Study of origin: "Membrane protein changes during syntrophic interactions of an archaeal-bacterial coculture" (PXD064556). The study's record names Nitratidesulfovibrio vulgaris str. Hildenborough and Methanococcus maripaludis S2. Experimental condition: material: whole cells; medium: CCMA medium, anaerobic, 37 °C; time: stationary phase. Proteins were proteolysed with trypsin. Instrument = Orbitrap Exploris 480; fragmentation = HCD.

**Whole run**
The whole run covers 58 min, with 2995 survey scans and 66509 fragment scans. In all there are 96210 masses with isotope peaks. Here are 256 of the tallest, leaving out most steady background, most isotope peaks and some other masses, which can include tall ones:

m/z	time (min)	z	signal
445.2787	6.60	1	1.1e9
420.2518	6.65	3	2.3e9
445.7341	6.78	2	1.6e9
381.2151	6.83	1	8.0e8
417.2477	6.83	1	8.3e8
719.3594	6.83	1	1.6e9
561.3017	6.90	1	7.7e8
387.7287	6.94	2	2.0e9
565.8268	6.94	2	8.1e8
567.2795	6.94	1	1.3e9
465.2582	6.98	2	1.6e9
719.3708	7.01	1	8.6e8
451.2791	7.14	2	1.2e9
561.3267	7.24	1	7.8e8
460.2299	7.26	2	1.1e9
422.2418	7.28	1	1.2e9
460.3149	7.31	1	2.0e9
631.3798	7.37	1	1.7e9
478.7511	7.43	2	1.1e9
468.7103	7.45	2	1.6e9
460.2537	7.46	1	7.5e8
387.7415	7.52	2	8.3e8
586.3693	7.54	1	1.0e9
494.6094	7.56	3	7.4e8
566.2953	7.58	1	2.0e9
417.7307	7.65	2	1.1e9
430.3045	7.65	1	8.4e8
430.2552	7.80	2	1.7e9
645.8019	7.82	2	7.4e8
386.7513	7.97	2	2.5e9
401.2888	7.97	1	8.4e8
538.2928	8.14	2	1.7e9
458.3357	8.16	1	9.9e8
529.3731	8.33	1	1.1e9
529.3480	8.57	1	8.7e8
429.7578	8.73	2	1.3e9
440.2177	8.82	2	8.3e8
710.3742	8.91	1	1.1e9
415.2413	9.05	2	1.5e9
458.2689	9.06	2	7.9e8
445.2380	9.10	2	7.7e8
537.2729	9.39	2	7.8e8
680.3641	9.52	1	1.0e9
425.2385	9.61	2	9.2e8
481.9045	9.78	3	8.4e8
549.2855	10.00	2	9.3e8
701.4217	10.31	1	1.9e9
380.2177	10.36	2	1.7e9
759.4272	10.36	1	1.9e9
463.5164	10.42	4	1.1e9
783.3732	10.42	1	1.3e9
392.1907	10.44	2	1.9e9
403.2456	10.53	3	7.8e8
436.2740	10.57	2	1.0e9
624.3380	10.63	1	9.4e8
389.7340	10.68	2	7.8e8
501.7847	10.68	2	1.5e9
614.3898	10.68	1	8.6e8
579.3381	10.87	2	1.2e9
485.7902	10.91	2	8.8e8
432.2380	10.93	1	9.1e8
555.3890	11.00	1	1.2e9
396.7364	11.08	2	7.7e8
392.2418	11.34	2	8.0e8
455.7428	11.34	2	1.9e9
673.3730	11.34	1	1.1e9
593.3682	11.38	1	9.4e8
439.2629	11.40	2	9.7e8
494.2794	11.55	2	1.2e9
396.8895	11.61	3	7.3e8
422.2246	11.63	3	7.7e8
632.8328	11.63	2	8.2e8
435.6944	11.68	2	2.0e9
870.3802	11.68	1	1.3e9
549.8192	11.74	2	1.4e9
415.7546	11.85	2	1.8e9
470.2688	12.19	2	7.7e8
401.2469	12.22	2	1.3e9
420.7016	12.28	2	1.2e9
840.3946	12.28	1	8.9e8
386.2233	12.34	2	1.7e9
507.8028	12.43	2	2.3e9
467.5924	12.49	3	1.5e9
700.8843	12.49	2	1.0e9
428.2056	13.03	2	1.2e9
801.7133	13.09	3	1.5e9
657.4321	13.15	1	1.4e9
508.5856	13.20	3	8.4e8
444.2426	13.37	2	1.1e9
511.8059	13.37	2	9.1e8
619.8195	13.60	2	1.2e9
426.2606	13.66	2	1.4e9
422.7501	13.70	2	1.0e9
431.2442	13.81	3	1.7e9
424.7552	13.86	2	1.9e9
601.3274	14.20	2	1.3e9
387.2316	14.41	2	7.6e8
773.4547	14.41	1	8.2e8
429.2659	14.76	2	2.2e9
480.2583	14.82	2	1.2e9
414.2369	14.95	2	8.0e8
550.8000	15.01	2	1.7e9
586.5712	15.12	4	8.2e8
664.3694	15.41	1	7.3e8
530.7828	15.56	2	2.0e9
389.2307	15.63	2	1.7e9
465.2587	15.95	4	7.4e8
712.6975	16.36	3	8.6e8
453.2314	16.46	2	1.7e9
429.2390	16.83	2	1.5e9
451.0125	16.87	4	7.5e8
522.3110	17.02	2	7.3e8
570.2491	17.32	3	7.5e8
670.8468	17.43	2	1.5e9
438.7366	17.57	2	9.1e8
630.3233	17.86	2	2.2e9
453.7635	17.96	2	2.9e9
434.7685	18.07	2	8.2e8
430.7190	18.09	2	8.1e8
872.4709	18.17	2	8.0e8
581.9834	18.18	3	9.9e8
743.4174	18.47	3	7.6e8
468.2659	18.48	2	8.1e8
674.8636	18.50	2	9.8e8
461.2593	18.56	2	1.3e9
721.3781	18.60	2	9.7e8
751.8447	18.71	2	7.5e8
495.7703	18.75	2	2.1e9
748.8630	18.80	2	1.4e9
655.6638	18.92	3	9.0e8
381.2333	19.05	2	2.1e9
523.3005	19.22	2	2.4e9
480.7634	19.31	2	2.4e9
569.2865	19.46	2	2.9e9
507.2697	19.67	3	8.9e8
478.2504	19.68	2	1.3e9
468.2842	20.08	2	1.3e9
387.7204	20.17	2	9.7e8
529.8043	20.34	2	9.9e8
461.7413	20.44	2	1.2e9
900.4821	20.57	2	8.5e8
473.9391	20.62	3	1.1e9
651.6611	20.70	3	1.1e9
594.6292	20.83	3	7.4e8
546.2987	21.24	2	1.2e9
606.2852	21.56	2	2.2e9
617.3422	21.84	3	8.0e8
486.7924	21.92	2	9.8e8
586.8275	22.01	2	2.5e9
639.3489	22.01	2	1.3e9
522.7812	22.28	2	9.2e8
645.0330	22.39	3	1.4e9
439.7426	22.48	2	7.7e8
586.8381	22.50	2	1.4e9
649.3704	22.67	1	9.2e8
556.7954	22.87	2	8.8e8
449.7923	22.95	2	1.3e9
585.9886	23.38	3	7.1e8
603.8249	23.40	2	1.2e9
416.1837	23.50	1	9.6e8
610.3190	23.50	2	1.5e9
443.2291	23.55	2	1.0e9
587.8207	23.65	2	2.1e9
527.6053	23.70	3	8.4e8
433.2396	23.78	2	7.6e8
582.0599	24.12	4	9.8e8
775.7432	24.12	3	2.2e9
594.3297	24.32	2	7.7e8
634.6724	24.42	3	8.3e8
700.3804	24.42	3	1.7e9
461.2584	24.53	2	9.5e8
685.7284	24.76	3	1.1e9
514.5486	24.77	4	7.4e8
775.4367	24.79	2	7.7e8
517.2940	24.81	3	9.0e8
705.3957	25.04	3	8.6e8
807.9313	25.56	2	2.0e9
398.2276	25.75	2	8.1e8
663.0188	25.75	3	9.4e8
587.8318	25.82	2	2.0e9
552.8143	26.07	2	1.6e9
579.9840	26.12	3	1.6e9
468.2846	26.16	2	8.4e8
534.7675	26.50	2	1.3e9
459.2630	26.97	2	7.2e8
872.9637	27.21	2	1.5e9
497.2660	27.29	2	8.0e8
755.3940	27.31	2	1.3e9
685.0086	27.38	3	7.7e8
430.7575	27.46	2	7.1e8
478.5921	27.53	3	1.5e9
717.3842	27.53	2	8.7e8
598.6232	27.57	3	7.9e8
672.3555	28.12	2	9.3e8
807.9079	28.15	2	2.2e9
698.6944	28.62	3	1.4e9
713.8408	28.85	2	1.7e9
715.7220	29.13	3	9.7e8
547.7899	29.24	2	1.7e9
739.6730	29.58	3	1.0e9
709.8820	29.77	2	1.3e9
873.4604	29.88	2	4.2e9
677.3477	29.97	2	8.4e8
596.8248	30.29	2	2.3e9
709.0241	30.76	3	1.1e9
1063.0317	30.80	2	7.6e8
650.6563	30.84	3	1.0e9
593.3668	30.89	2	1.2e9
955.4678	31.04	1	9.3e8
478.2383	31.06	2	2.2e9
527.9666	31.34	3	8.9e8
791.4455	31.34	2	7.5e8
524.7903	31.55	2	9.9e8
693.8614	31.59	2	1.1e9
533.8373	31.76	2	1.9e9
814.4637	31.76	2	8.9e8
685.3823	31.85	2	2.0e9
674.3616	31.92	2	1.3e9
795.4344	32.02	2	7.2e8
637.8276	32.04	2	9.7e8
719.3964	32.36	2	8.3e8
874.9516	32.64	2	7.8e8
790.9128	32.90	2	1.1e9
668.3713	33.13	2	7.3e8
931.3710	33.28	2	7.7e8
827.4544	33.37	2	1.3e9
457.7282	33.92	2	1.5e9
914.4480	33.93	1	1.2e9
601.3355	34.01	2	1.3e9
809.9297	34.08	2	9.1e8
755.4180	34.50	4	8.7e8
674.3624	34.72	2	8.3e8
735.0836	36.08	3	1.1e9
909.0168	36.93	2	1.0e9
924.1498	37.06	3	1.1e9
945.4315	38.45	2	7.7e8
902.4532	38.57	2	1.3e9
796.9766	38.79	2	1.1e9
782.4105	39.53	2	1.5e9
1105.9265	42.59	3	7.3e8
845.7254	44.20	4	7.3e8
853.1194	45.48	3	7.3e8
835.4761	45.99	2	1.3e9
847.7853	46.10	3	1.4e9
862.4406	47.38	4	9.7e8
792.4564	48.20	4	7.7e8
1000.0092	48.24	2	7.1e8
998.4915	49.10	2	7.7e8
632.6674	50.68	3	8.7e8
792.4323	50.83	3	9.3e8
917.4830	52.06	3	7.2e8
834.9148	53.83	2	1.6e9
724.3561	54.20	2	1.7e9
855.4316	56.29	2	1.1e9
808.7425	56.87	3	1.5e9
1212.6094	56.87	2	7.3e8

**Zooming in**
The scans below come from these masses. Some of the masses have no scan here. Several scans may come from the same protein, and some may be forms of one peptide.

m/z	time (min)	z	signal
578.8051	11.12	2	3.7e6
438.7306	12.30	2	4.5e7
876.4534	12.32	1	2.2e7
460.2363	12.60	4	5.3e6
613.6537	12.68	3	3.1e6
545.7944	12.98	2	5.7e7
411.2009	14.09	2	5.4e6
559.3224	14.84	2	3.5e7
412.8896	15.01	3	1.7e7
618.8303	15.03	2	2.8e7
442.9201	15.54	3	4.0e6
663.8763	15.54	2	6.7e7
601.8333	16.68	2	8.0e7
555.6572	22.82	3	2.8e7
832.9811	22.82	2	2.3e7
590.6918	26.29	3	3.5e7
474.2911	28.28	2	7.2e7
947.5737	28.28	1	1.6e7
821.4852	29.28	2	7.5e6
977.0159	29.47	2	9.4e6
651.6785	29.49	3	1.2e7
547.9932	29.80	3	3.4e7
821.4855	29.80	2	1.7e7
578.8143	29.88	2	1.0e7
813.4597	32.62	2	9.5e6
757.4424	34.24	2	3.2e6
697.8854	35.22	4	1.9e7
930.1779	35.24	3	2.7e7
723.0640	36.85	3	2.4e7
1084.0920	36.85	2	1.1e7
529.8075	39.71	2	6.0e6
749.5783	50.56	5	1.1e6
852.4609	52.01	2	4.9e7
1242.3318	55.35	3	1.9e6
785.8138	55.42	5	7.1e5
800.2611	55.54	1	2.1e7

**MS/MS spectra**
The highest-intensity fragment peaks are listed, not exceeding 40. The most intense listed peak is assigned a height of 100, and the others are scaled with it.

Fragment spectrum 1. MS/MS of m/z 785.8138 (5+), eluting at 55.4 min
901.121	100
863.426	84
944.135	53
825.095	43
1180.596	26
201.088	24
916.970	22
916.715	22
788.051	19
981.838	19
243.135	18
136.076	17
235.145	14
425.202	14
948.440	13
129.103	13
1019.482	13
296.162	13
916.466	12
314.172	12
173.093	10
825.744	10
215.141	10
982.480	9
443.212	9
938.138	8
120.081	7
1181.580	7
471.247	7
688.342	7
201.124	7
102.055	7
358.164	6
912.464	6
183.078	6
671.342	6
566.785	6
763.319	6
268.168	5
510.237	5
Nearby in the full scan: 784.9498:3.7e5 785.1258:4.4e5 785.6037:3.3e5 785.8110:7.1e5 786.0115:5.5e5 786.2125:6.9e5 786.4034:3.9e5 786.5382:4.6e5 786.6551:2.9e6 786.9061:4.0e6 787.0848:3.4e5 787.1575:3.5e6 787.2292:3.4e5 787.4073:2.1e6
Call: no confident match

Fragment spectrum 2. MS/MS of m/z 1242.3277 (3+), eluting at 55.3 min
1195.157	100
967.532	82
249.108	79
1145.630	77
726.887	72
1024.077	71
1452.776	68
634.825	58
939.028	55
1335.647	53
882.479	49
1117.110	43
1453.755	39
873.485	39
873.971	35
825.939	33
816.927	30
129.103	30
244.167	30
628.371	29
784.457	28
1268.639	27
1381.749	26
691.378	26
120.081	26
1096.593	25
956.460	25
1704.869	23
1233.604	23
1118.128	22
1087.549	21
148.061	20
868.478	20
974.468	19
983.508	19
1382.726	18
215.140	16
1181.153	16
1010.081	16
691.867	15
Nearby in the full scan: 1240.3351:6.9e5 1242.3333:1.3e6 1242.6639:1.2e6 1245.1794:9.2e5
Call: unidentified

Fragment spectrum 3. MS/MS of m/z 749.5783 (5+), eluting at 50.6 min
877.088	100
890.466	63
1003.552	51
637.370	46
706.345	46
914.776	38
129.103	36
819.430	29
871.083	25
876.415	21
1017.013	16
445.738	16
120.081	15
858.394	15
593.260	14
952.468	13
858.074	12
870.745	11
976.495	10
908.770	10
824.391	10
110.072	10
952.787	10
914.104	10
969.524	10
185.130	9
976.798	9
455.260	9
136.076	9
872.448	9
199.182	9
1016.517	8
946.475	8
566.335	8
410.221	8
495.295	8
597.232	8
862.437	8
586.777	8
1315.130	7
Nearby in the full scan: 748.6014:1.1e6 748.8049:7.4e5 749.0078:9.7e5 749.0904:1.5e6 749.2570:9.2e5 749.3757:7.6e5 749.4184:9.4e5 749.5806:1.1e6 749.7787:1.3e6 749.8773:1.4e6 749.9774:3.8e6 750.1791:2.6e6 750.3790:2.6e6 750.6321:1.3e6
Call: no reliable match

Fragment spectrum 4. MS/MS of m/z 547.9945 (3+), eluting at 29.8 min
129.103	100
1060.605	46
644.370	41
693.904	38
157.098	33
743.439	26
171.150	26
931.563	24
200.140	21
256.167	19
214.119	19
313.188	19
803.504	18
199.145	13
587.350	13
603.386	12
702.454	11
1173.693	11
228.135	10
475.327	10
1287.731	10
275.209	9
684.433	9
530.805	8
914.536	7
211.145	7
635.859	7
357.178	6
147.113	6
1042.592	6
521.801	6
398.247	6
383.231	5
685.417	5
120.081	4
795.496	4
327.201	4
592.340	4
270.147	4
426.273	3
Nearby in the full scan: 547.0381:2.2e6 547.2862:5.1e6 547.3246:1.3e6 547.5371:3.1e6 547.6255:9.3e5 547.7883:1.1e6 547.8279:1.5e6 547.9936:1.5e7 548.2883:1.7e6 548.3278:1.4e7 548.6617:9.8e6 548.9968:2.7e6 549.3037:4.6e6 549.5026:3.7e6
Call: GVVVNIEQTVQSIKK
Reliability: 0.99
Peak assignments: 129.103: a2 | 147.113: y1 | 157.098: b2 | 171.150: int VV-CO | 199.145: int VV | 200.140: int NI-CO | 214.119: int VN | 228.135: int NI | 256.167: b3 | 275.209: y2 | 313.188: int VVN | 357.178: int NIE | 426.273: int VVNI | 475.327: y4 | 521.801: y9-H2O++ | 530.805: y9++ | 587.350: y10++ | 603.386: y5 | 635.859: y11-NH3++ | 644.370: y11++ | 693.904: y12++ | 702.454: y6 | 743.439: y13++ | 803.504: y7 | 914.536: y8-NH3 | 931.563: y8 | 1042.592: y9-H2O | 1060.605: y9 | 1173.693: y10 | 1287.731: y11

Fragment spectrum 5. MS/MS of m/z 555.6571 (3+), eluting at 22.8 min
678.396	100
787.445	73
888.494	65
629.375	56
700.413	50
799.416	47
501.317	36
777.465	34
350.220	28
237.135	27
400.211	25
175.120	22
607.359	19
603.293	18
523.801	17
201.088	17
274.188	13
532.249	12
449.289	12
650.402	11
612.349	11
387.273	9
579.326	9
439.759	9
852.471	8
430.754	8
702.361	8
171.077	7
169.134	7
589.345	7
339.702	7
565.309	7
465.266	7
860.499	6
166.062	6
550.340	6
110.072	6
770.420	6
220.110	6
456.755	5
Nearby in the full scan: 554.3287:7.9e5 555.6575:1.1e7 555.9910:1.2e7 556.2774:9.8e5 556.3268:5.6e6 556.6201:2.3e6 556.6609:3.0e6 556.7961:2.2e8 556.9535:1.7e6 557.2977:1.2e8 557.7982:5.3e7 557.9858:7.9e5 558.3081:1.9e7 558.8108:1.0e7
Call: VHIVTGAVTSAQNIVR
Reliability: 0.99
Peak assignments: 110.072: imm. H | 175.120: y1 | 237.135: b2 | 274.188: y2 | 339.702: b7++ | 350.220: b3 | 387.273: y3 | 430.754: b9-H2O++ | 439.759: b9++ | 449.289: b4 | 501.317: y4 | 550.340: b5 | 589.345: b6-H2O | 607.359: b6 | 612.349: y5-NH3 | 629.375: y5 | 650.402: a7 | 678.396: b7 | 700.413: y6 | 770.420: y7-NH3 | 777.465: b8 | 787.445: y7 | 860.499: b9-H2O | 888.494: y8

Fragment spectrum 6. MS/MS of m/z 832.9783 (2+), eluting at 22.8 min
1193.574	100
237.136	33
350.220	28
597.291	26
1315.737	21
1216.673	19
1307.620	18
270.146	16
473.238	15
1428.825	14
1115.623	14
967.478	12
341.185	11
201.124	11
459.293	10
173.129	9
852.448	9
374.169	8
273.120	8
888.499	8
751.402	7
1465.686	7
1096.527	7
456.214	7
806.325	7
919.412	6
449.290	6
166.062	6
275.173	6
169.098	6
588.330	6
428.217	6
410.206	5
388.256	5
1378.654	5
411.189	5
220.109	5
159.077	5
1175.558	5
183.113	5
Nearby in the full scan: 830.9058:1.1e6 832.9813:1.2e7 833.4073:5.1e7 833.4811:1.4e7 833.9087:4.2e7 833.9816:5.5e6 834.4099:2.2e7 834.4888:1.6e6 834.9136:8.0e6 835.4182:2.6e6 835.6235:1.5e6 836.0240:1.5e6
Same neutral mass as scan 5, in a different charge state and at about the same time. Shared peaks include that scan's b2, b3, b4 and y8.
Call: VHIVTGAVTSAQNIVR
Reliability: 0.90
Peak assignments: 237.136: b2 | 350.220: b3 | 449.290: b4 | 888.499: y8 | 1115.623: y11 | 1216.673: y12 | 1315.737: y13 | 1428.825: y14

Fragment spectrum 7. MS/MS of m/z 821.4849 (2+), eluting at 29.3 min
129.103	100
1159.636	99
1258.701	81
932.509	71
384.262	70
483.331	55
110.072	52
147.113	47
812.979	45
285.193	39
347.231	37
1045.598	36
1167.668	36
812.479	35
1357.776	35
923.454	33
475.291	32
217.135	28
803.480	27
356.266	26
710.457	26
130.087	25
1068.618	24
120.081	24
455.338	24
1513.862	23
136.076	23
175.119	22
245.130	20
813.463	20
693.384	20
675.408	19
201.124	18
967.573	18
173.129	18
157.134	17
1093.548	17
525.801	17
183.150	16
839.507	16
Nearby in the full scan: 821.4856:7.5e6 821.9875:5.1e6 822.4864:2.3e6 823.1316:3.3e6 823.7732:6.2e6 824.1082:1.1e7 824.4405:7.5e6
Call: KGVVVNIEQTVQSIK
Reliability: 0.99
Peak assignments: 129.103: y1-H2O | 130.087: y1-NH3 | 147.113: y1 | 173.129: int TV-CO | 201.124: int TV | 285.193: b3 | 347.231: y3 | 356.266: a4 | 384.262: b4 | 455.338: a5 | 475.291: y4 | 483.331: b5 | 525.801: b10-H2O++ | 675.408: y6 | 710.457: b7 | 812.479: prec-H2O++ | 812.979: prec-NH3++ | 839.507: b8 | 932.509: y8 | 967.573: b9 | 1045.598: y9 | 1068.618: b10 | 1159.636: y10 | 1167.668: b11 | 1258.701: y11 | 1357.776: y12 | 1513.862: y14

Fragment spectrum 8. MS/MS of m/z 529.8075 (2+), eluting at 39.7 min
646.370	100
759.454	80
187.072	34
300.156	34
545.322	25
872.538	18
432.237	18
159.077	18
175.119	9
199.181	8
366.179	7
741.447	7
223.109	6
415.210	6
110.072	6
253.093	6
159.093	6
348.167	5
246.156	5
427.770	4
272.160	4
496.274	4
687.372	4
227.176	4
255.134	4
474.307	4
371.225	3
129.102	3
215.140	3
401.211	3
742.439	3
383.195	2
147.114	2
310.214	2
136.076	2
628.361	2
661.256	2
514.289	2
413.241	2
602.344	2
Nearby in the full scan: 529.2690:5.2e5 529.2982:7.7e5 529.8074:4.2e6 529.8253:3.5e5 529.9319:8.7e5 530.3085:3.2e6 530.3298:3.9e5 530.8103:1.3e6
Call: DALLTLWAR
Reliability: 0.99
Peak assignments: 159.077: a2 | 159.093: imm. W | 175.119: y1 | 187.072: b2 | 199.181: int LL-CO | 215.140: int LT | 227.176: int LL | 246.156: y2 | 272.160: a3 | 300.156: b3 | 371.225: y6-H2O++ | 413.241: b4 | 415.210: y3-NH3 | 427.770: y7-H2O++ | 432.237: y3 | 496.274: b5-H2O | 514.289: b5 | 545.322: y4 | 628.361: y5-H2O | 646.370: y5 | 741.447: y6-H2O | 759.454: y6 | 872.538: y7

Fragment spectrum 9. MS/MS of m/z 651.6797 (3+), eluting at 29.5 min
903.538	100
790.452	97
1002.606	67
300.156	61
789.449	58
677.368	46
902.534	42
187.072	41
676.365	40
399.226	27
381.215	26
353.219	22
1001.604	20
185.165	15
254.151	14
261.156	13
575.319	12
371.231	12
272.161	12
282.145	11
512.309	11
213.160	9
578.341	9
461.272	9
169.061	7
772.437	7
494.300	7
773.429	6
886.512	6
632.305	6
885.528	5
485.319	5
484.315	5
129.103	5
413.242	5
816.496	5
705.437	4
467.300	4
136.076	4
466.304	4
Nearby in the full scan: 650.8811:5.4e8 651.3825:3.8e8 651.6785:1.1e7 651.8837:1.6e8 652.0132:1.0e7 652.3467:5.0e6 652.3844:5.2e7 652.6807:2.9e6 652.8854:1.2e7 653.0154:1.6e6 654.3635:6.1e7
Call: EVIHILPQEYVVDDQR
Reliability: 0.50
Peak assignments: 136.076: imm. Y | 353.219: b6++ | 632.305: y5 | 705.437: b6

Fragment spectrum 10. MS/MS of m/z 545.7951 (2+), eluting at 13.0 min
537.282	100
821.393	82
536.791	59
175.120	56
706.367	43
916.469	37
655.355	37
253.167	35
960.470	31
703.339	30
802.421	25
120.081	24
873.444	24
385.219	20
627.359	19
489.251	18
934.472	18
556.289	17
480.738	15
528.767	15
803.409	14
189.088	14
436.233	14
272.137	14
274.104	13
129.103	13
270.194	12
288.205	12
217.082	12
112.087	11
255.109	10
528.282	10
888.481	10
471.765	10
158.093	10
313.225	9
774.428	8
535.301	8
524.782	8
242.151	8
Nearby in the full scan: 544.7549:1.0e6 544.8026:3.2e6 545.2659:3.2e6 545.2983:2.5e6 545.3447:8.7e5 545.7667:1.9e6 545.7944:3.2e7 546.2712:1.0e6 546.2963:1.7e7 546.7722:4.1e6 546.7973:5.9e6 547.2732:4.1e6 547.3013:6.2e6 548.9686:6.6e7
Call: IRDGNVFNR
Reliability: 0.99
Peak assignments: 112.087: imm. R-NH3 | 120.081: imm. F | 158.093: y1-NH3 | 175.120: y1 | 253.167: b2-NH3 | 270.194: b2 | 272.137: y2-NH3 | 385.219: b3 | 436.233: y3 | 480.738: y8-NH3++ | 489.251: y8++ | 535.301: y4 | 536.791: prec-H2O++ | 537.282: prec-NH3++ | 556.289: b5 | 627.359: a6 | 655.355: b6 | 706.367: y6 | 774.428: a7 | 802.421: b7 | 821.393: y7 | 916.469: b8 | 960.470: y8-NH3

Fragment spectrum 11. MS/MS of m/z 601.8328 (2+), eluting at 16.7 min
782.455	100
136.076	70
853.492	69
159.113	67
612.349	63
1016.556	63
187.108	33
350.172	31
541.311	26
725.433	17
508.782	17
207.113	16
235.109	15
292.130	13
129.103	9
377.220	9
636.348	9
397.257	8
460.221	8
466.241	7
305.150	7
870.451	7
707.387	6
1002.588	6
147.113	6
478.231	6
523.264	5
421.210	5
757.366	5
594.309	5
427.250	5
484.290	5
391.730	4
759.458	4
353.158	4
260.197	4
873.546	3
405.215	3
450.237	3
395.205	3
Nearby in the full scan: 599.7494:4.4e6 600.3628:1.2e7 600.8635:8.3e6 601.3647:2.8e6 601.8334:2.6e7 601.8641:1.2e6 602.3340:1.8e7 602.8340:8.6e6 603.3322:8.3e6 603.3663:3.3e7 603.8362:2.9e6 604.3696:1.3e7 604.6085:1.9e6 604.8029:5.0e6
Call: SVYAGIAGSHIK
Reliability: 0.99
Peak assignments: 129.103: y1-H2O | 136.076: imm. Y | 147.113: y1 | 159.113: a2 | 187.108: b2 | 207.113: int YA-CO | 235.109: int YA | 260.197: y2 | 292.130: int YAG | 350.172: b3 | 353.158: int AGSH | 391.730: y8++ | 395.205: int GSHI | 397.257: y3 | 405.215: int YAGI | 421.210: b4 | 427.250: y9++ | 450.237: a5 | 460.221: b5-H2O | 478.231: b5 | 484.290: y4 | 508.782: y10++ | 541.311: y5 | 612.349: y6 | 725.433: y7 | 782.455: y8 | 853.492: y9 | 1016.556: y10

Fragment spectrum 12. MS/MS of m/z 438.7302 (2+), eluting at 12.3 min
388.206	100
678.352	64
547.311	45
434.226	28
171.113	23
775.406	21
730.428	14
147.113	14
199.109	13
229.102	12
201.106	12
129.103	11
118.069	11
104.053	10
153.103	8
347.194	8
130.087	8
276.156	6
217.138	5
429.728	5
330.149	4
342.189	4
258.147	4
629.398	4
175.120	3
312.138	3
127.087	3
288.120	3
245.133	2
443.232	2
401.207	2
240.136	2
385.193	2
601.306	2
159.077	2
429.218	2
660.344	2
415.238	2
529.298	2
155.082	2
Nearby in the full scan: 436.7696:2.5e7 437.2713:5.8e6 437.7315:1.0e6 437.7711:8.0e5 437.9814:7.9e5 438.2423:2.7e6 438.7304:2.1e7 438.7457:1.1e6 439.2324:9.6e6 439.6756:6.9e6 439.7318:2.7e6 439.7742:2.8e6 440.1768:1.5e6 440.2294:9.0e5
Call: TPMISAEK
Reliability: 0.99
Peak assignments: 104.053: imm. M | 129.103: y1-H2O | 130.087: y1-NH3 | 147.113: y1 | 159.077: int SA | 171.113: a2 | 199.109: b2 | 201.106: int PM-CO | 217.138: int MI-CO | 229.102: int PM | 245.133: int MI | 258.147: y2-H2O | 276.156: y2 | 288.120: int SAE | 312.138: b3-H2O | 330.149: b3 | 342.189: int PMI | 347.194: y3 | 388.206: y7++ | 401.207: int ISAE | 415.238: a4 | 429.218: int PMIS | 429.728: prec-H2O++ | 434.226: y4 | 443.232: b4 | 529.298: y5-H2O | 547.311: y5 | 601.306: b6 | 660.344: y6-H2O | 678.352: y6 | 775.406: y7

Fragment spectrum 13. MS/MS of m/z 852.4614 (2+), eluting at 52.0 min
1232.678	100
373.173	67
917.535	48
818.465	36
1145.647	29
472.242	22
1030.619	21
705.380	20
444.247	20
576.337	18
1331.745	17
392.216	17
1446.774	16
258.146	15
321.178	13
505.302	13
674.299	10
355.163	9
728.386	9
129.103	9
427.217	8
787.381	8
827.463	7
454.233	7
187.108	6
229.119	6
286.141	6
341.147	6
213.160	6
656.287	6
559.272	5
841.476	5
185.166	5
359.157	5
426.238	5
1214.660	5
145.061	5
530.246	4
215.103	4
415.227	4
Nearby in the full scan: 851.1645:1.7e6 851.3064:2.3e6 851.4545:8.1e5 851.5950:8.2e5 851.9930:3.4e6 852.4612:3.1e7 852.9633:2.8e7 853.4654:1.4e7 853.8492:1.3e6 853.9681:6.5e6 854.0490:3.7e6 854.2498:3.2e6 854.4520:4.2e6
Call: SGLDVSDIVLEALASSK
Reliability: 0.99
Peak assignments: 129.103: y1-H2O | 145.061: b2 | 185.166: int IV-CO | 187.108: int VS | 213.160: int IV | 215.103: int DV | 229.119: int LD | 258.146: b3 | 286.141: int GLD | 321.178: y3 | 355.163: b4-H2O | 373.173: b4 | 392.216: y4 | 444.247: a5 | 454.233: b5-H2O | 472.242: b5 | 505.302: y5 | 559.272: b6 | 576.337: y6 | 656.287: b7-H2O | 674.299: b7 | 705.380: y7 | 787.381: b8 | 818.465: y8 | 917.535: y9 | 1030.619: y10 | 1145.647: y11 | 1214.660: y12-H2O | 1232.678: y12 | 1331.745: y13 | 1446.774: y14

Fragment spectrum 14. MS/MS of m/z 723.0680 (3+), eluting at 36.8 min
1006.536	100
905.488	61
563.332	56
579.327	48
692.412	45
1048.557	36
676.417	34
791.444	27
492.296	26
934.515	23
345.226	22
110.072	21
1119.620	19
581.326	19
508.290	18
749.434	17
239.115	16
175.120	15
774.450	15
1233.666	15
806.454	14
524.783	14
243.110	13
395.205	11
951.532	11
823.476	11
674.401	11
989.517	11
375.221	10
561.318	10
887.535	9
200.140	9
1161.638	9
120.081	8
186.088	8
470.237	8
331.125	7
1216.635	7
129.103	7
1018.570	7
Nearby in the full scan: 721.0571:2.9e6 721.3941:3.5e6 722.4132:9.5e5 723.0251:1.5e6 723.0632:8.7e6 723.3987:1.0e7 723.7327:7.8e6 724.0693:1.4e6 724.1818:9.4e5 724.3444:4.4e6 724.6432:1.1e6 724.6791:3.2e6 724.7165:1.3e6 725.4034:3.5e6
Call: HTGVLALGGQNLTNDIAFGLR
Reliability: 0.90
Peak assignments: 110.072: imm. H | 120.081: imm. F | 175.120: y1 | 186.088: int GQ | 239.115: b2 | 243.110: int QN | 331.125: int TND | 345.226: y3 | 375.221: b8++ | 395.205: b4 | 492.296: y4 | 508.290: b5 | 524.783: b11++ | 561.318: b6-H2O | 563.332: y5 | 579.327: b6 | 581.326: b12++ | 674.401: b7-H2O | 676.417: y6 | 692.412: b7 | 749.434: b8 | 791.444: y7 | 806.454: b9 | 905.488: y8 | 934.515: b10 | 989.517: y9-NH3 | 1006.536: y9 | 1048.557: b11 | 1119.620: y10 | 1161.638: b12 | 1216.635: y11-NH3 | 1233.666: y11

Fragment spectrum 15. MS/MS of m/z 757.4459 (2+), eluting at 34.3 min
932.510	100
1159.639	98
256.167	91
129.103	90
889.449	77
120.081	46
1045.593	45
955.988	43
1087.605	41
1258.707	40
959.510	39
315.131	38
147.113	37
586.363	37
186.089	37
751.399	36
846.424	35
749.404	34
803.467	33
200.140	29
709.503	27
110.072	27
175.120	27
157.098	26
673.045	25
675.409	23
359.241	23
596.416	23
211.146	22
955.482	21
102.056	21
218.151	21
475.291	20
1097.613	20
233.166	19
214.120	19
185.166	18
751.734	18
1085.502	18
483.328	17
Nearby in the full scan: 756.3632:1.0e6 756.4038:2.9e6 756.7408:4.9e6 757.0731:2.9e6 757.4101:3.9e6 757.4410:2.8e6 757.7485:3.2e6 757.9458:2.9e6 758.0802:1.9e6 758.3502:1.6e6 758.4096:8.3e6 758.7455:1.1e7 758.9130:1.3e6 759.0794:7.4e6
Compared with scan 7, the neutral mass is about 128.08 Da lighter. Shared peaks include that scan's y1, y4, y6, y8, y9, y10 and y11.
Call: GVVVNIEQTVQSIK
Reliability: 0.90
Peak assignments: 102.056: imm. E | 129.103: a2 | 147.113: y1 | 157.098: b2 | 214.120: int VN | 256.167: b3 | 475.291: y4 | 675.409: y6 | 803.467: y7 | 932.510: y8 | 1045.593: y9 | 1159.639: y10 | 1258.707: y11
Likely co-fragmented peptide: KAAVILISDGEANVGMDPVTAAK, charge 3, m/z 757.41; its peaks: 200.140: b2 | 218.151: y2 | 483.328: b5 | 586.363: y6 | 596.416: b6 | 709.503: b7 | 889.449: y9

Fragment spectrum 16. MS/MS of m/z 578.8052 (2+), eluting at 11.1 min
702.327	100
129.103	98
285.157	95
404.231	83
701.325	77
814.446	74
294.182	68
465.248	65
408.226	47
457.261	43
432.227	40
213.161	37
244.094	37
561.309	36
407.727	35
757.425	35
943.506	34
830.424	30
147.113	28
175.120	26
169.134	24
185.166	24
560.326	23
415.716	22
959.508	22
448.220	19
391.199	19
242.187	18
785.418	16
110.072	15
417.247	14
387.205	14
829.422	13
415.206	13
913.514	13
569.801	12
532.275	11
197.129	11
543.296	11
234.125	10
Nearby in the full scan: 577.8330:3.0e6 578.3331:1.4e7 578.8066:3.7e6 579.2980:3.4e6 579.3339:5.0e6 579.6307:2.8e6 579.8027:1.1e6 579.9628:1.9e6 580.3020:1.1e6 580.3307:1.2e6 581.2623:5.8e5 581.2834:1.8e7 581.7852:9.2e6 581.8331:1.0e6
Call: GGEVGPKDIER
Reliability: 0.99
Peak assignments: 175.120: y1 | 244.094: b3 | 407.727: y7++ | 417.247: y3 | 457.261: y8++ | 532.275: y4 | 569.801: prec-H2O++ | 757.425: y6 | 814.446: y7 | 913.514: y8

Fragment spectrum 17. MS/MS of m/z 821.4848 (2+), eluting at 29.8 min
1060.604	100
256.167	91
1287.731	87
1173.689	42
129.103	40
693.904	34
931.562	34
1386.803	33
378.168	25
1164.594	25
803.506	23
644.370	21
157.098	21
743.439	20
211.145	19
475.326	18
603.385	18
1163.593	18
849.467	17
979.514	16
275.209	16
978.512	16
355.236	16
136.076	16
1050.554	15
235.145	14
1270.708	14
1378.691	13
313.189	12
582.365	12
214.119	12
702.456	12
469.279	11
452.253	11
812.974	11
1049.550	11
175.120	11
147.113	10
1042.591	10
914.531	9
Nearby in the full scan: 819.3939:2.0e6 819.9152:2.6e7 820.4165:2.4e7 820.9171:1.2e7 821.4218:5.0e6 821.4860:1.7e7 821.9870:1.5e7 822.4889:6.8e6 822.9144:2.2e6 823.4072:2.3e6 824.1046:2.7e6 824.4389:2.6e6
The same neutral mass as scan 4, in a different charge state and at about the same time. Recurring here: that scan's y7, y8, y9, y10, y11, y11++, y12++ and y13++.
Call: GVVVNIEQTVQSIKK
Reliability: 0.99
Peak assignments: 129.103: a2 | 147.113: y1 | 157.098: b2 | 214.119: int VN | 256.167: b3 | 275.209: y2 | 313.189: int VVN | 355.236: b4 | 452.253: b5-NH3 | 469.279: b5 | 475.326: y4 | 582.365: b6 | 603.385: y5 | 644.370: y11++ | 693.904: y12++ | 702.456: y6 | 743.439: y13++ | 803.506: y7 | 812.974: prec-NH3++ | 914.531: y8-NH3 | 931.562: y8 | 1042.591: y9-H2O | 1060.604: y9 | 1173.689: y10 | 1270.708: y11-NH3 | 1287.731: y11 | 1386.803: y12

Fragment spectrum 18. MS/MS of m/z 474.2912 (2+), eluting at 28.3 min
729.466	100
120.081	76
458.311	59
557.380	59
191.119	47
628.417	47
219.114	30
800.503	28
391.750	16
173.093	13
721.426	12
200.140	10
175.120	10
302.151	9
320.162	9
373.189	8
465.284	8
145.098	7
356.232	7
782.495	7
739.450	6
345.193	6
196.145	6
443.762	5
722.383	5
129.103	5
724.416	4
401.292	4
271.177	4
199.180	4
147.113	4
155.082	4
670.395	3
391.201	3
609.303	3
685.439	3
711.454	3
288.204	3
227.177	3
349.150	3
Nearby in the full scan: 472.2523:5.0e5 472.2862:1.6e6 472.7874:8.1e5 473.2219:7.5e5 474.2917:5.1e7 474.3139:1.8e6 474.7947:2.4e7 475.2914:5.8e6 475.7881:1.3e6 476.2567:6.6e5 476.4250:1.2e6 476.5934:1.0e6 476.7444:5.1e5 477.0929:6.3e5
Call: FATAVGLLR
Reliability: 0.99
Peak assignments: 120.081: imm. F | 145.098: int AT-CO | 155.082: int AT-H2O | 173.093: int AT | 175.120: y1 | 191.119: a2 | 199.180: int LL-CO | 219.114: b2 | 227.177: int LL | 271.177: y2-NH3 | 288.204: y2 | 302.151: b3-H2O | 320.162: b3 | 356.232: y7-H2O++ | 373.189: b4-H2O | 391.201: b4 | 391.750: y8-H2O++ | 401.292: y3 | 458.311: y4 | 465.284: prec-H2O++ | 557.380: y5 | 628.417: y6 | 711.454: y7-H2O | 729.466: y7 | 782.495: y8-H2O | 800.503: y8

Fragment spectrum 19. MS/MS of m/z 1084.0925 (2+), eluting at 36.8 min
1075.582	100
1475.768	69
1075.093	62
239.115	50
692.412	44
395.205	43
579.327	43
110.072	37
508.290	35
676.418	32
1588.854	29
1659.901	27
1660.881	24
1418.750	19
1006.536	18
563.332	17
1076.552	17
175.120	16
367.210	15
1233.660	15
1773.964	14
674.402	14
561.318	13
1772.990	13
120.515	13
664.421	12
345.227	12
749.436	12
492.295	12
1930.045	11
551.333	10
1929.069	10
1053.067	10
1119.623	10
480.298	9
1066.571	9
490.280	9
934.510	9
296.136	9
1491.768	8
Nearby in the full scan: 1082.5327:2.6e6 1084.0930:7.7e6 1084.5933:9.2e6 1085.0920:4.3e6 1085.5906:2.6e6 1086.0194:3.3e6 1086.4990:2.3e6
The same neutral mass as scan 14, in a different charge state and at about the same time. Recurring here: scan 14's y1, y3, y4, y5, y6, y9, y10 and y11.
Call: HTGVLALGGQNLTNDIAFGLR
Reliability: 0.99
Peak assignments: 110.072: imm. H | 175.120: y1 | 239.115: b2 | 296.136: b3 | 345.227: y3 | 367.210: a4 | 395.205: b4 | 480.298: a5 | 490.280: b5-H2O | 492.295: y4 | 508.290: b5 | 551.333: a6 | 561.318: b6-H2O | 563.332: y5 | 579.327: b6 | 664.421: a7 | 674.402: b7-H2O | 676.418: y6 | 692.412: b7 | 749.436: b8 | 934.510: b10 | 1006.536: y9 | 1075.093: prec-H2O++ | 1075.582: prec-NH3++ | 1119.623: y10 | 1233.660: y11 | 1418.750: y13 | 1475.768: y14 | 1491.768: b15 | 1588.854: y15 | 1659.901: y16 | 1772.990: y17 | 1929.069: y19

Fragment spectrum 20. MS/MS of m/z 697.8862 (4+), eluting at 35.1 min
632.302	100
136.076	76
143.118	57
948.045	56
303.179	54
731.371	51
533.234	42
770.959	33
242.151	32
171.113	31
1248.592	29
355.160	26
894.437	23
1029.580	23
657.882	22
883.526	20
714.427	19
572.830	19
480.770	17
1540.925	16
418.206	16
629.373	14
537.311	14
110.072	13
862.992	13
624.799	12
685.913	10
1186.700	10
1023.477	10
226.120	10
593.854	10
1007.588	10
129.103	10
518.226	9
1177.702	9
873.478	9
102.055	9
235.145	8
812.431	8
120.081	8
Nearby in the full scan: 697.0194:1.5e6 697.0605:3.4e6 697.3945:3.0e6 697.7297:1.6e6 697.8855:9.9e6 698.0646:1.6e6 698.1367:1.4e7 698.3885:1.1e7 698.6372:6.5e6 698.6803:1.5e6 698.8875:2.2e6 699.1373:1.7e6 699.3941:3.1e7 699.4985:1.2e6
Call: AVAIPLDREVIHILPQEYVVDDQR
Reliability: 0.99
Peak assignments: 102.055: imm. E | 110.072: imm. H | 136.076: imm. Y | 143.118: a2 | 171.113: b2 | 226.120: int PQ | 242.151: b3 | 303.179: y2 | 355.160: int PQE | 418.206: y3 | 518.226: int PQEY | 533.234: y4 | 624.799: y10++ | 632.302: y5 | 657.882: b12++ | 714.427: b13++ | 731.371: y6 | 873.478: y22+++ | 883.526: b16++ | 894.437: y7 | 948.045: b17++ | 1023.477: y8 | 1029.580: b18++ | 1177.702: b11 | 1248.592: y10 | 1540.925: b14

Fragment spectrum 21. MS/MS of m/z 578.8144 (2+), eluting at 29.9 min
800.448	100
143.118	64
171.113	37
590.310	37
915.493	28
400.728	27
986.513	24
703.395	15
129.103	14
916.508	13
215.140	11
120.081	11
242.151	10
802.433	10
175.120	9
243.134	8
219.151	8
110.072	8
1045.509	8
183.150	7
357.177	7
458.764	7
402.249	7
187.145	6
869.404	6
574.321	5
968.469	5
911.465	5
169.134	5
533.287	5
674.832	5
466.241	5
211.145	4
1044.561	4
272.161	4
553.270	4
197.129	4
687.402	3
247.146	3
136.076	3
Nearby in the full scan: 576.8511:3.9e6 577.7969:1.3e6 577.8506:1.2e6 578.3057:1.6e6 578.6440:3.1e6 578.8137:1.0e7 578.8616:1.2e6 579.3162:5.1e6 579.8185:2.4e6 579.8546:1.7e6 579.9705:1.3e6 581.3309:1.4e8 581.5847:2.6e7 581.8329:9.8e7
Call: GIADPLGMAGVR
Reliability: 0.99
Peak assignments: 143.118: a2 | 171.113: b2 | 175.120: y1 | 183.150: int PL-CO | 211.145: int PL | 242.151: b3 | 357.177: b4 | 400.728: y8++ | 402.249: y4 | 533.287: y5 | 590.310: y6 | 703.395: y7 | 800.448: y8 | 986.513: y10

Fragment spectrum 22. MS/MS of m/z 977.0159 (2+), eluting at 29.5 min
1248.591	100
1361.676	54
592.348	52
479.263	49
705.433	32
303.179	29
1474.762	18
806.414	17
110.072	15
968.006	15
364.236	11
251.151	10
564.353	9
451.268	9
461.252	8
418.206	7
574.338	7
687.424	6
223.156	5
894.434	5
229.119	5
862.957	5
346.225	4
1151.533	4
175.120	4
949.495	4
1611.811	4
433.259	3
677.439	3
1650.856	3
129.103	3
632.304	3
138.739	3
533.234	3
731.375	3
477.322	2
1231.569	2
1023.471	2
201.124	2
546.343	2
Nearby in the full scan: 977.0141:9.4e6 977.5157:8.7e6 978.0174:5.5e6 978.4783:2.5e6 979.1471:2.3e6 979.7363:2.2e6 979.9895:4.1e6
Against scan 20, the neutral mass is about 835.50 Da lighter. Shared peaks include scan 20's y2, y3, y4, y5, y6, y7, y8 and y10. Shifted by that mass: scan 20's b14 to 705.433 (b6 here).
Call: EVIHILPQEYVVDDQR
Reliability: 0.99
Peak assignments: 110.072: imm. H | 175.120: y1 | 201.124: a2 | 223.156: int IH-CO | 229.119: b2 | 251.151: int IH | 303.179: y2 | 364.236: int IHI | 418.206: y3 | 451.268: a4 | 461.252: b4-H2O | 477.322: int IHIL | 479.263: b4 | 533.234: y4 | 564.353: a5 | 574.338: b5-H2O | 592.348: b5 | 632.304: y5 | 677.439: a6 | 687.424: b6-H2O | 705.433: b6 | 731.375: y6 | 806.414: y13++ | 862.957: y14++ | 894.434: y7 | 968.006: prec-H2O++ | 1023.471: y8 | 1151.533: y9 | 1231.569: y10-NH3 | 1248.591: y10 | 1361.676: y11 | 1474.762: y12 | 1611.811: y13 | 1650.856: b14

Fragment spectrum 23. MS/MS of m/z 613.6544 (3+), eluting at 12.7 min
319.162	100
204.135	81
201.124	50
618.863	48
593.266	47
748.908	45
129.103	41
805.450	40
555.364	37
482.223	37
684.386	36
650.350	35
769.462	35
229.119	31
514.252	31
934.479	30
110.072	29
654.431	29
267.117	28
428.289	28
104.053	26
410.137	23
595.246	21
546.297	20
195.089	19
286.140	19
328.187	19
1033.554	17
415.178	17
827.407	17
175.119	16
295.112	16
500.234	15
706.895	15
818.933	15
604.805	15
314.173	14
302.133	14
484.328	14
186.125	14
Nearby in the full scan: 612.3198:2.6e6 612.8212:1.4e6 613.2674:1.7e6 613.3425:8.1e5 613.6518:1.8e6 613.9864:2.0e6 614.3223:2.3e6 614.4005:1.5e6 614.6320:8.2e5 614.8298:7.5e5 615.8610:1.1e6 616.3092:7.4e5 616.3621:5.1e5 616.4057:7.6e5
Call: MASHLHQAGHDVALVPR
Reliability: 0.99
Peak assignments: 104.053: imm. M | 110.072: imm. H | 175.119: y1 | 186.125: y3++ | 286.140: int DVA | 484.328: y4 | 546.297: y15+++ | 555.364: y5 | 593.266: b11++ | 650.350: y12++ | 654.431: y6 | 706.895: y13++ | 769.462: y7 | 818.933: y15++

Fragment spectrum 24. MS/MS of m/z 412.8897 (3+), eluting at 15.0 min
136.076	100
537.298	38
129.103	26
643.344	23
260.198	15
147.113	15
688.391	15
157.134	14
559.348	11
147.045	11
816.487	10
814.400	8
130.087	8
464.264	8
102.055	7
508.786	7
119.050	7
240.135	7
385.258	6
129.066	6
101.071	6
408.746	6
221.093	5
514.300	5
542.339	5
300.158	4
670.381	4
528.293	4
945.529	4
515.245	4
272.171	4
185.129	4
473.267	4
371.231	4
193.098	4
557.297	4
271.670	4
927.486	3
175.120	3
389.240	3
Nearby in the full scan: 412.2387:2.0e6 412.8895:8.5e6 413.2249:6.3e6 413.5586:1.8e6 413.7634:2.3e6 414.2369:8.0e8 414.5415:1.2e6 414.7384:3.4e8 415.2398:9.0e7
Call: YGAEKEGLELK
Reliability: 0.99
Peak assignments: 101.071: int GA-CO | 102.055: imm. E | 129.066: int GA | 129.103: y1-H2O | 130.087: y1-NH3 | 136.076: imm. Y | 147.113: y1 | 193.098: a2 | 221.093: b2 | 260.198: y2 | 300.158: int EGL | 371.231: y3-H2O | 389.240: y3 | 408.746: y7++ | 464.264: y8-H2O++ | 473.267: y8++ | 508.786: y9++ | 528.293: y10-H2O++ | 537.298: y10++ | 559.348: y5 | 670.381: y6-H2O | 688.391: y6 | 816.487: y7 | 945.529: y8

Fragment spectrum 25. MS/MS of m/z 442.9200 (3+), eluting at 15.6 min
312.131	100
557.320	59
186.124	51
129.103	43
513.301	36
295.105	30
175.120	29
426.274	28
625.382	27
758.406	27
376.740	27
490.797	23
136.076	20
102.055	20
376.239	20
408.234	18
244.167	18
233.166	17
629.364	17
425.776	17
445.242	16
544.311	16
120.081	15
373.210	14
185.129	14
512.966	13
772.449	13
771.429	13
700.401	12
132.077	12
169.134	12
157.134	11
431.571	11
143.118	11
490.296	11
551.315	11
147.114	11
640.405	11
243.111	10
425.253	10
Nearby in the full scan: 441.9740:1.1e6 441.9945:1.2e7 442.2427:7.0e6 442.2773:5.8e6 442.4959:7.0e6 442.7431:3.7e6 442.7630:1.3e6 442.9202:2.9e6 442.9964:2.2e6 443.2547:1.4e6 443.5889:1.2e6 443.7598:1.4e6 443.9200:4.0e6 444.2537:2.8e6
Call: NVGGLKDVVNSPK
Reliability: 0.99
Peak assignments: 129.103: y1-H2O | 147.114: y1 | 186.124: a2 | 244.167: y2 | 445.242: y4 | 544.311: y5 | 557.320: y11++ | 758.406: y7

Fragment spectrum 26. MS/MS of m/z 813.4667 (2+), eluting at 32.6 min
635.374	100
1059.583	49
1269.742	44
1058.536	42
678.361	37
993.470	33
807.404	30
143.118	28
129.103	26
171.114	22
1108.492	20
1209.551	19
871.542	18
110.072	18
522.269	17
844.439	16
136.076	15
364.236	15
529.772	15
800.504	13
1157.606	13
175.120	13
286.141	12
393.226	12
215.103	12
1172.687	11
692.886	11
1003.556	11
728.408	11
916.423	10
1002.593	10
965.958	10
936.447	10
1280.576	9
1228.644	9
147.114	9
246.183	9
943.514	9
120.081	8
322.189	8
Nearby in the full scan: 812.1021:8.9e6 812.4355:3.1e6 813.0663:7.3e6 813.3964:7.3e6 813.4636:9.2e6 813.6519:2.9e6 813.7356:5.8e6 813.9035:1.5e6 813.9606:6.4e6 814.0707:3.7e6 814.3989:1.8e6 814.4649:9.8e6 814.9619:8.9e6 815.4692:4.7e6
Compared with scan 21, this peptide measures about 469.30 Da heavier. Shared peaks include that scan's b2. Moved by the same mass, divided by the ion's charge: that scan's y4 to 871.542 (y8 here), y5 to 1002.593 (y9 here), y7 to 1172.687 (y11 here), y8 to 1269.742 (y12 here), y8++ to 635.374 (y12++ here).
Call: GIADPLGMAGVRLEVK
Reliability: 0.90
Peak assignments: 129.103: y1-H2O | 143.118: a2 | 147.114: y1 | 171.114: b2 | 246.183: y2 | 635.374: y12++ | 692.886: y13++ | 728.408: y14++ | 800.504: y7 | 871.542: y8 | 1002.593: y9 | 1172.687: y11 | 1269.742: y12
Likely co-fragmented peptide: LLHPYGYVDVATDGEEGVEAFR, charge 3, m/z 813.07; its peaks: 175.120: y1 | 322.189: y2 | 364.236: b3 | 393.226: y3 | 522.269: y4 | 678.361: y6 | 807.404: y7 | 844.439: b7 | 936.447: y8 | 943.514: b8 | 993.470: y9 | 1058.536: b9 | 1108.492: y10 | 1157.606: b10 | 1209.551: y11 | 1228.644: b11 | 1280.576: y12

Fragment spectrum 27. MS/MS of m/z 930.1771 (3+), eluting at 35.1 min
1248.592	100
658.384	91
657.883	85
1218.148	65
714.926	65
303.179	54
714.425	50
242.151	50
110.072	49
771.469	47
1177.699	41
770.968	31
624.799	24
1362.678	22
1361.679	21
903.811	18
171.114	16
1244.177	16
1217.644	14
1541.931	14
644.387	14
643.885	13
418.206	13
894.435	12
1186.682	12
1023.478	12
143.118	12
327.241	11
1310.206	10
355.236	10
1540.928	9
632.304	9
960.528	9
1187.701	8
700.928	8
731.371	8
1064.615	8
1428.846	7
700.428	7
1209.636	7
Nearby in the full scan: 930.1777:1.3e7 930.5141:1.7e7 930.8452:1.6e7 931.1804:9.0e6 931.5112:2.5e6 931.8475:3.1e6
The same neutral mass as scan 20, in a different charge state and at about the same time. The peaks in common include that scan's y2, y3, y5, y6, y7, y8, y10 and y10++.
Call: AVAIPLDREVIHILPQEYVVDDQR
Reliability: 0.99
Peak assignments: 110.072: imm. H | 143.118: a2 | 171.114: b2 | 242.151: b3 | 303.179: y2 | 327.241: a4 | 355.236: b4 | 418.206: y3 | 624.799: y10++ | 632.304: y5 | 657.883: b12++ | 658.384: b12++ isotope | 714.425: b13++ | 714.926: b13++ isotope | 731.371: y6 | 770.968: b14++ | 771.469: b14++ isotope | 894.435: y7 | 1023.478: y8 | 1064.615: b10 | 1177.699: b11 | 1217.644: y20++ | 1248.592: y10 | 1361.679: y11 | 1362.678: y11 isotope | 1540.928: b14 | 1541.931: b14 isotope

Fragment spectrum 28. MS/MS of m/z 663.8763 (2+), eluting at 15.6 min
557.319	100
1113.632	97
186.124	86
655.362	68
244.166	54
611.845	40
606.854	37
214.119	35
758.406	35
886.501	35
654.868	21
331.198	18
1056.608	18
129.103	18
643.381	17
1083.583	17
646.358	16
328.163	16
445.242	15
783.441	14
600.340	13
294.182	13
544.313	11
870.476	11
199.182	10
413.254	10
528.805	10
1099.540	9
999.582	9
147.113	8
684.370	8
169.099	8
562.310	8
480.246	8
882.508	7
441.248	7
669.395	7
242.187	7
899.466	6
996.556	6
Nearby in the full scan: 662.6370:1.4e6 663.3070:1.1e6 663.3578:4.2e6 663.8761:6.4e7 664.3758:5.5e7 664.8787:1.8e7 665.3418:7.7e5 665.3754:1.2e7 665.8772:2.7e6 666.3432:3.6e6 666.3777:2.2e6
The same neutral mass as scan 25, at another charge and at about the same time. Recurring here: that scan's y1, y2, y4, y5, y7 and y11++.
Call: NVGGLKDVVNSPK
Reliability: 0.99
Peak assignments: 129.103: y1-H2O | 147.113: y1 | 186.124: a2 | 214.119: b2 | 242.187: int LK | 244.166: y2 | 328.163: b4 | 331.198: y3 | 413.254: a5 | 441.248: b5 | 445.242: y4 | 528.805: y10++ | 544.313: y5 | 557.319: y11++ | 606.854: y12++ | 643.381: y6 | 654.868: prec-H2O++ | 655.362: prec-NH3++ | 684.370: b7 | 758.406: y7 | 783.441: b8 | 882.508: b9 | 886.501: y8 | 996.556: b10 | 999.582: y9 | 1056.608: y10 | 1083.583: b11 | 1113.632: y11

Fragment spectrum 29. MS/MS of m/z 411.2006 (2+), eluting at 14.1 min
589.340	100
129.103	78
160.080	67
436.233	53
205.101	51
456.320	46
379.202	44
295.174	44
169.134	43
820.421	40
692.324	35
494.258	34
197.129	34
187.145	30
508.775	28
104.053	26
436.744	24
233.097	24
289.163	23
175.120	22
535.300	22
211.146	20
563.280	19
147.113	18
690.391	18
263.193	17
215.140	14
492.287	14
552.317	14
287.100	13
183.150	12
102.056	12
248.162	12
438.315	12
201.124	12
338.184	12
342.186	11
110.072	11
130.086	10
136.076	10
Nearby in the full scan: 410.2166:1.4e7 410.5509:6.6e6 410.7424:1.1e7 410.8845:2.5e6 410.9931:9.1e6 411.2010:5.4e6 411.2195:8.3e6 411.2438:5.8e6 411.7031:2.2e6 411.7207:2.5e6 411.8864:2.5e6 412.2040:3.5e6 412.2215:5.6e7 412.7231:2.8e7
Relative to scan 10, this peptide measures about 269.19 Da lighter. Shared peaks include that scan's y1, y3 and y4. Moved by the same mass: scan 10's b5 to 287.100 (b3 here).
Call: DGNVFNR
Reliability: 0.90
Peak assignments: 175.120: y1 | 287.100: b3 | 289.163: y2 | 436.233: y3 | 535.300: y4
Likely co-fragmented peptide: MTPIMTK, charge 2, m/z 411.22; its peaks: 147.113: y1 | 233.097: b2 | 248.162: y2 | 379.202: y3 | 492.287: y4 | 589.340: y5 | 690.391: y6

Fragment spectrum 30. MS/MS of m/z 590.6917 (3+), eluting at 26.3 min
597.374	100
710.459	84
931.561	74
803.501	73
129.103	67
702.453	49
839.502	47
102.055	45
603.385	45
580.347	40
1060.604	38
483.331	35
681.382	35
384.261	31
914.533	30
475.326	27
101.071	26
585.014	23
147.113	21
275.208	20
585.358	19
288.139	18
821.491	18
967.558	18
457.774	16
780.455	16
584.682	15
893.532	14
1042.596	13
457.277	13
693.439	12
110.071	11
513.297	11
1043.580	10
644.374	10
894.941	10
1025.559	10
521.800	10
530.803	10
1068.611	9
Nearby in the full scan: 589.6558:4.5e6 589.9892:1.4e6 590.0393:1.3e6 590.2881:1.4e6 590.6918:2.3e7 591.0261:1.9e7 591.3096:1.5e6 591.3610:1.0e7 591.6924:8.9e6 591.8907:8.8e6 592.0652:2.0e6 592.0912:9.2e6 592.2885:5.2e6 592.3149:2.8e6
Against scan 4, the neutral mass is about 128.09 Da heavier. Recurring here: scan 4's y4, y5, y6, y7, y8, y9, y9++ and y11++. Shifted by that mass: that scan's b3 to 384.261 (b4 here).
Call: KGVVVNIEQTVQSIKK
Reliability: 0.99
Peak assignments: 101.071: imm. Q | 102.055: imm. E | 129.103: y1-H2O | 147.113: y1 | 275.208: y2 | 384.261: b4 | 457.277: y8-H2O++ | 457.774: y8-NH3++ | 475.326: y4 | 483.331: b5 | 521.800: y9-H2O++ | 530.803: y9++ | 580.347: b6-NH3 | 584.682: prec-H2O+++ | 585.014: prec-NH3+++ | 597.374: b6 | 603.385: y5 | 644.374: y11++ | 693.439: b7-NH3 | 702.453: y6 | 710.459: b7 | 803.501: y7 | 821.491: y15++ | 839.502: b8 | 914.533: y8-NH3 | 931.561: y8 | 967.558: b9 | 1042.596: y9-H2O | 1043.580: y9-NH3 | 1060.604: y9 | 1068.611: b10

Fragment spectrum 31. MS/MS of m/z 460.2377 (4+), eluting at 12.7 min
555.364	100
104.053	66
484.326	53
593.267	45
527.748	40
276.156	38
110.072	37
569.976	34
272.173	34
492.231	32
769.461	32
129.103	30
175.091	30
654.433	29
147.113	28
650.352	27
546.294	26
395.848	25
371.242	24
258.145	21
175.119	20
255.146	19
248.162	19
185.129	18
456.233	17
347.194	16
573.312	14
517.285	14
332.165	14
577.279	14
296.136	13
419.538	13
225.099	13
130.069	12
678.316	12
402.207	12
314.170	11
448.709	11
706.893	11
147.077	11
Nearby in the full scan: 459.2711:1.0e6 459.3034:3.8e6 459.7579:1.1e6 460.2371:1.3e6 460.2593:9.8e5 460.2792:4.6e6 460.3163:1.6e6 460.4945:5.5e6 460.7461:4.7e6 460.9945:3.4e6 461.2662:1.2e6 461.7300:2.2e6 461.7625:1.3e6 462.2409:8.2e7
Call: unassigned

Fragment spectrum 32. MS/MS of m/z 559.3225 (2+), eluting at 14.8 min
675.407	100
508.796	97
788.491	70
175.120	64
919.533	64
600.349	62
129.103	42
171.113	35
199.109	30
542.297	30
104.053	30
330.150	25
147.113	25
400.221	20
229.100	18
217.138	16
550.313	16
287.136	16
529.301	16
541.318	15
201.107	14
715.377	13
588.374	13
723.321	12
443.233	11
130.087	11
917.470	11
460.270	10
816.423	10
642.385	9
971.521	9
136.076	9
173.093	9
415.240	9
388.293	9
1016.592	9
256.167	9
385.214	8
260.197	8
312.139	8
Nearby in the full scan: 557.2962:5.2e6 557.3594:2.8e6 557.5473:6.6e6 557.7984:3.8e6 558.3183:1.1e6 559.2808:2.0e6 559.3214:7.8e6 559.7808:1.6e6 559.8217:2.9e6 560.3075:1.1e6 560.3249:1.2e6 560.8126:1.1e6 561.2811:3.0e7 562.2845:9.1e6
Against scan 12, this peptide measures about 241.18 Da heavier. Shared peaks include scan 12's b2, b3, b4 and y1. Shifted by that mass: scan 12's y3 to 588.374 (y5 here), y4 to 675.407 (y6 here), y5 to 788.491 (y7 here), y6 to 919.533 (y8 here), y7 to 1016.592 (y9 here).
Call: TPMISAEKIK
Reliability: 0.99
Peak assignments: 104.053: imm. M | 129.103: y1-H2O | 130.087: y1-NH3 | 147.113: y1 | 171.113: a2 | 199.109: b2 | 201.107: int PM-CO | 229.100: int PM | 260.197: y2 | 312.139: b3-H2O | 330.150: b3 | 388.293: y3 | 415.240: a4 | 443.233: b4 | 460.270: y8++ | 508.796: y9++ | 550.313: prec-H2O++ | 588.374: y5 | 675.407: y6 | 788.491: y7 | 919.533: y8 | 971.521: b9 | 1016.592: y9
Likely co-fragmented peptide: EATTDPLTGGR, charge 2, m/z 559.28; its peaks: 175.120: y1 | 600.349: y6 | 715.377: y7 | 816.423: y8 | 917.470: y9

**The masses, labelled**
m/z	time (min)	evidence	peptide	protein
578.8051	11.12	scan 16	GGEVGPKDIER	ftsA
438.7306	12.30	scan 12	TPMISAEK	ftsA
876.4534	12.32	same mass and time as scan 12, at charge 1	TPMISAEK	ftsA
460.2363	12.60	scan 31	unknown	-
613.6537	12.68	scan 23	MASHLHQAGHDVALVPR	Uncharacterized protein (Q725L2)
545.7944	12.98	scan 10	IRDGNVFNR	ftsA
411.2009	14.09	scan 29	DGNVFNR	ftsA
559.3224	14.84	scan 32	TPMISAEKIK	ftsA
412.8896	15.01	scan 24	YGAEKEGLELK	ftsA
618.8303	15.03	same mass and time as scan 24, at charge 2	YGAEKEGLELK	ftsA
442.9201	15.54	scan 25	NVGGLKDVVNSPK	ftsA
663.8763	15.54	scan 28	NVGGLKDVVNSPK	ftsA
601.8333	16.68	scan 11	SVYAGIAGSHIK	ftsA
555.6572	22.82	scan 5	VHIVTGAVTSAQNIVR	ftsA
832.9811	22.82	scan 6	VHIVTGAVTSAQNIVR	ftsA
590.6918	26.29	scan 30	KGVVVNIEQTVQSIKK	ftsA
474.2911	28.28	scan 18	FATAVGLLR	ftsA
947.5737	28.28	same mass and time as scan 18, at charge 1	FATAVGLLR	ftsA
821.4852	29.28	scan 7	KGVVVNIEQTVQSIK	ftsA
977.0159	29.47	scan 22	EVIHILPQEYVVDDQR	ftsA
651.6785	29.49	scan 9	EVIHILPQEYVVDDQR (uncertain)	ftsA, if the peptide is right
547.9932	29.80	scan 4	GVVVNIEQTVQSIKK	ftsA
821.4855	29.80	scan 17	GVVVNIEQTVQSIKK	ftsA
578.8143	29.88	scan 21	GIADPLGMAGVR	ftsA
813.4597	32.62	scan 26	GIADPLGMAGVRLEVK	ftsA
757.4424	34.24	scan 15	GVVVNIEQTVQSIK	ftsA
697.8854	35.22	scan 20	AVAIPLDREVIHILPQEYVVDDQR	ftsA
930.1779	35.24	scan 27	AVAIPLDREVIHILPQEYVVDDQR	ftsA
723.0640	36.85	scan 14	HTGVLALGGQNLTNDIAFGLR	ftsA
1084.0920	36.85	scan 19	HTGVLALGGQNLTNDIAFGLR	ftsA
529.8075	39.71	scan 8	DALLTLWAR	Uncharacterized protein (Q725L2)
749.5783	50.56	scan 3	unknown	-
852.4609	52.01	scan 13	SGLDVSDIVLEALASSK	ftsA
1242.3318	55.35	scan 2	unknown	-
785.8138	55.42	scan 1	unknown	-
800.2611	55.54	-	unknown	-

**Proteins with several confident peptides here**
- Scans 4, 5, 6, 7, 10, 11, 12, 13, 14, 15, 16, 17, 18, 19, 20, 21, 22, 24, 25, 26, 27, 28, 29, 30 and 32: 20 peptides of Cell division protein FtsA (ftsA, Q728V2, Nitratidesulfovibrio vulgaris). These scans cover residues 44-59, 74-85, 97-107, 114-169, 174-190, 224-254, 352-384 and 387-395 of its 408 residues. Scan 9 may belong here too.
- Scans 8 and 23: 2 peptides of Uncharacterized protein (DVU_3201, Q725L2, Nitratidesulfovibrio vulgaris). These scans cover residues 23-39 and 332-340 of its 353 residues.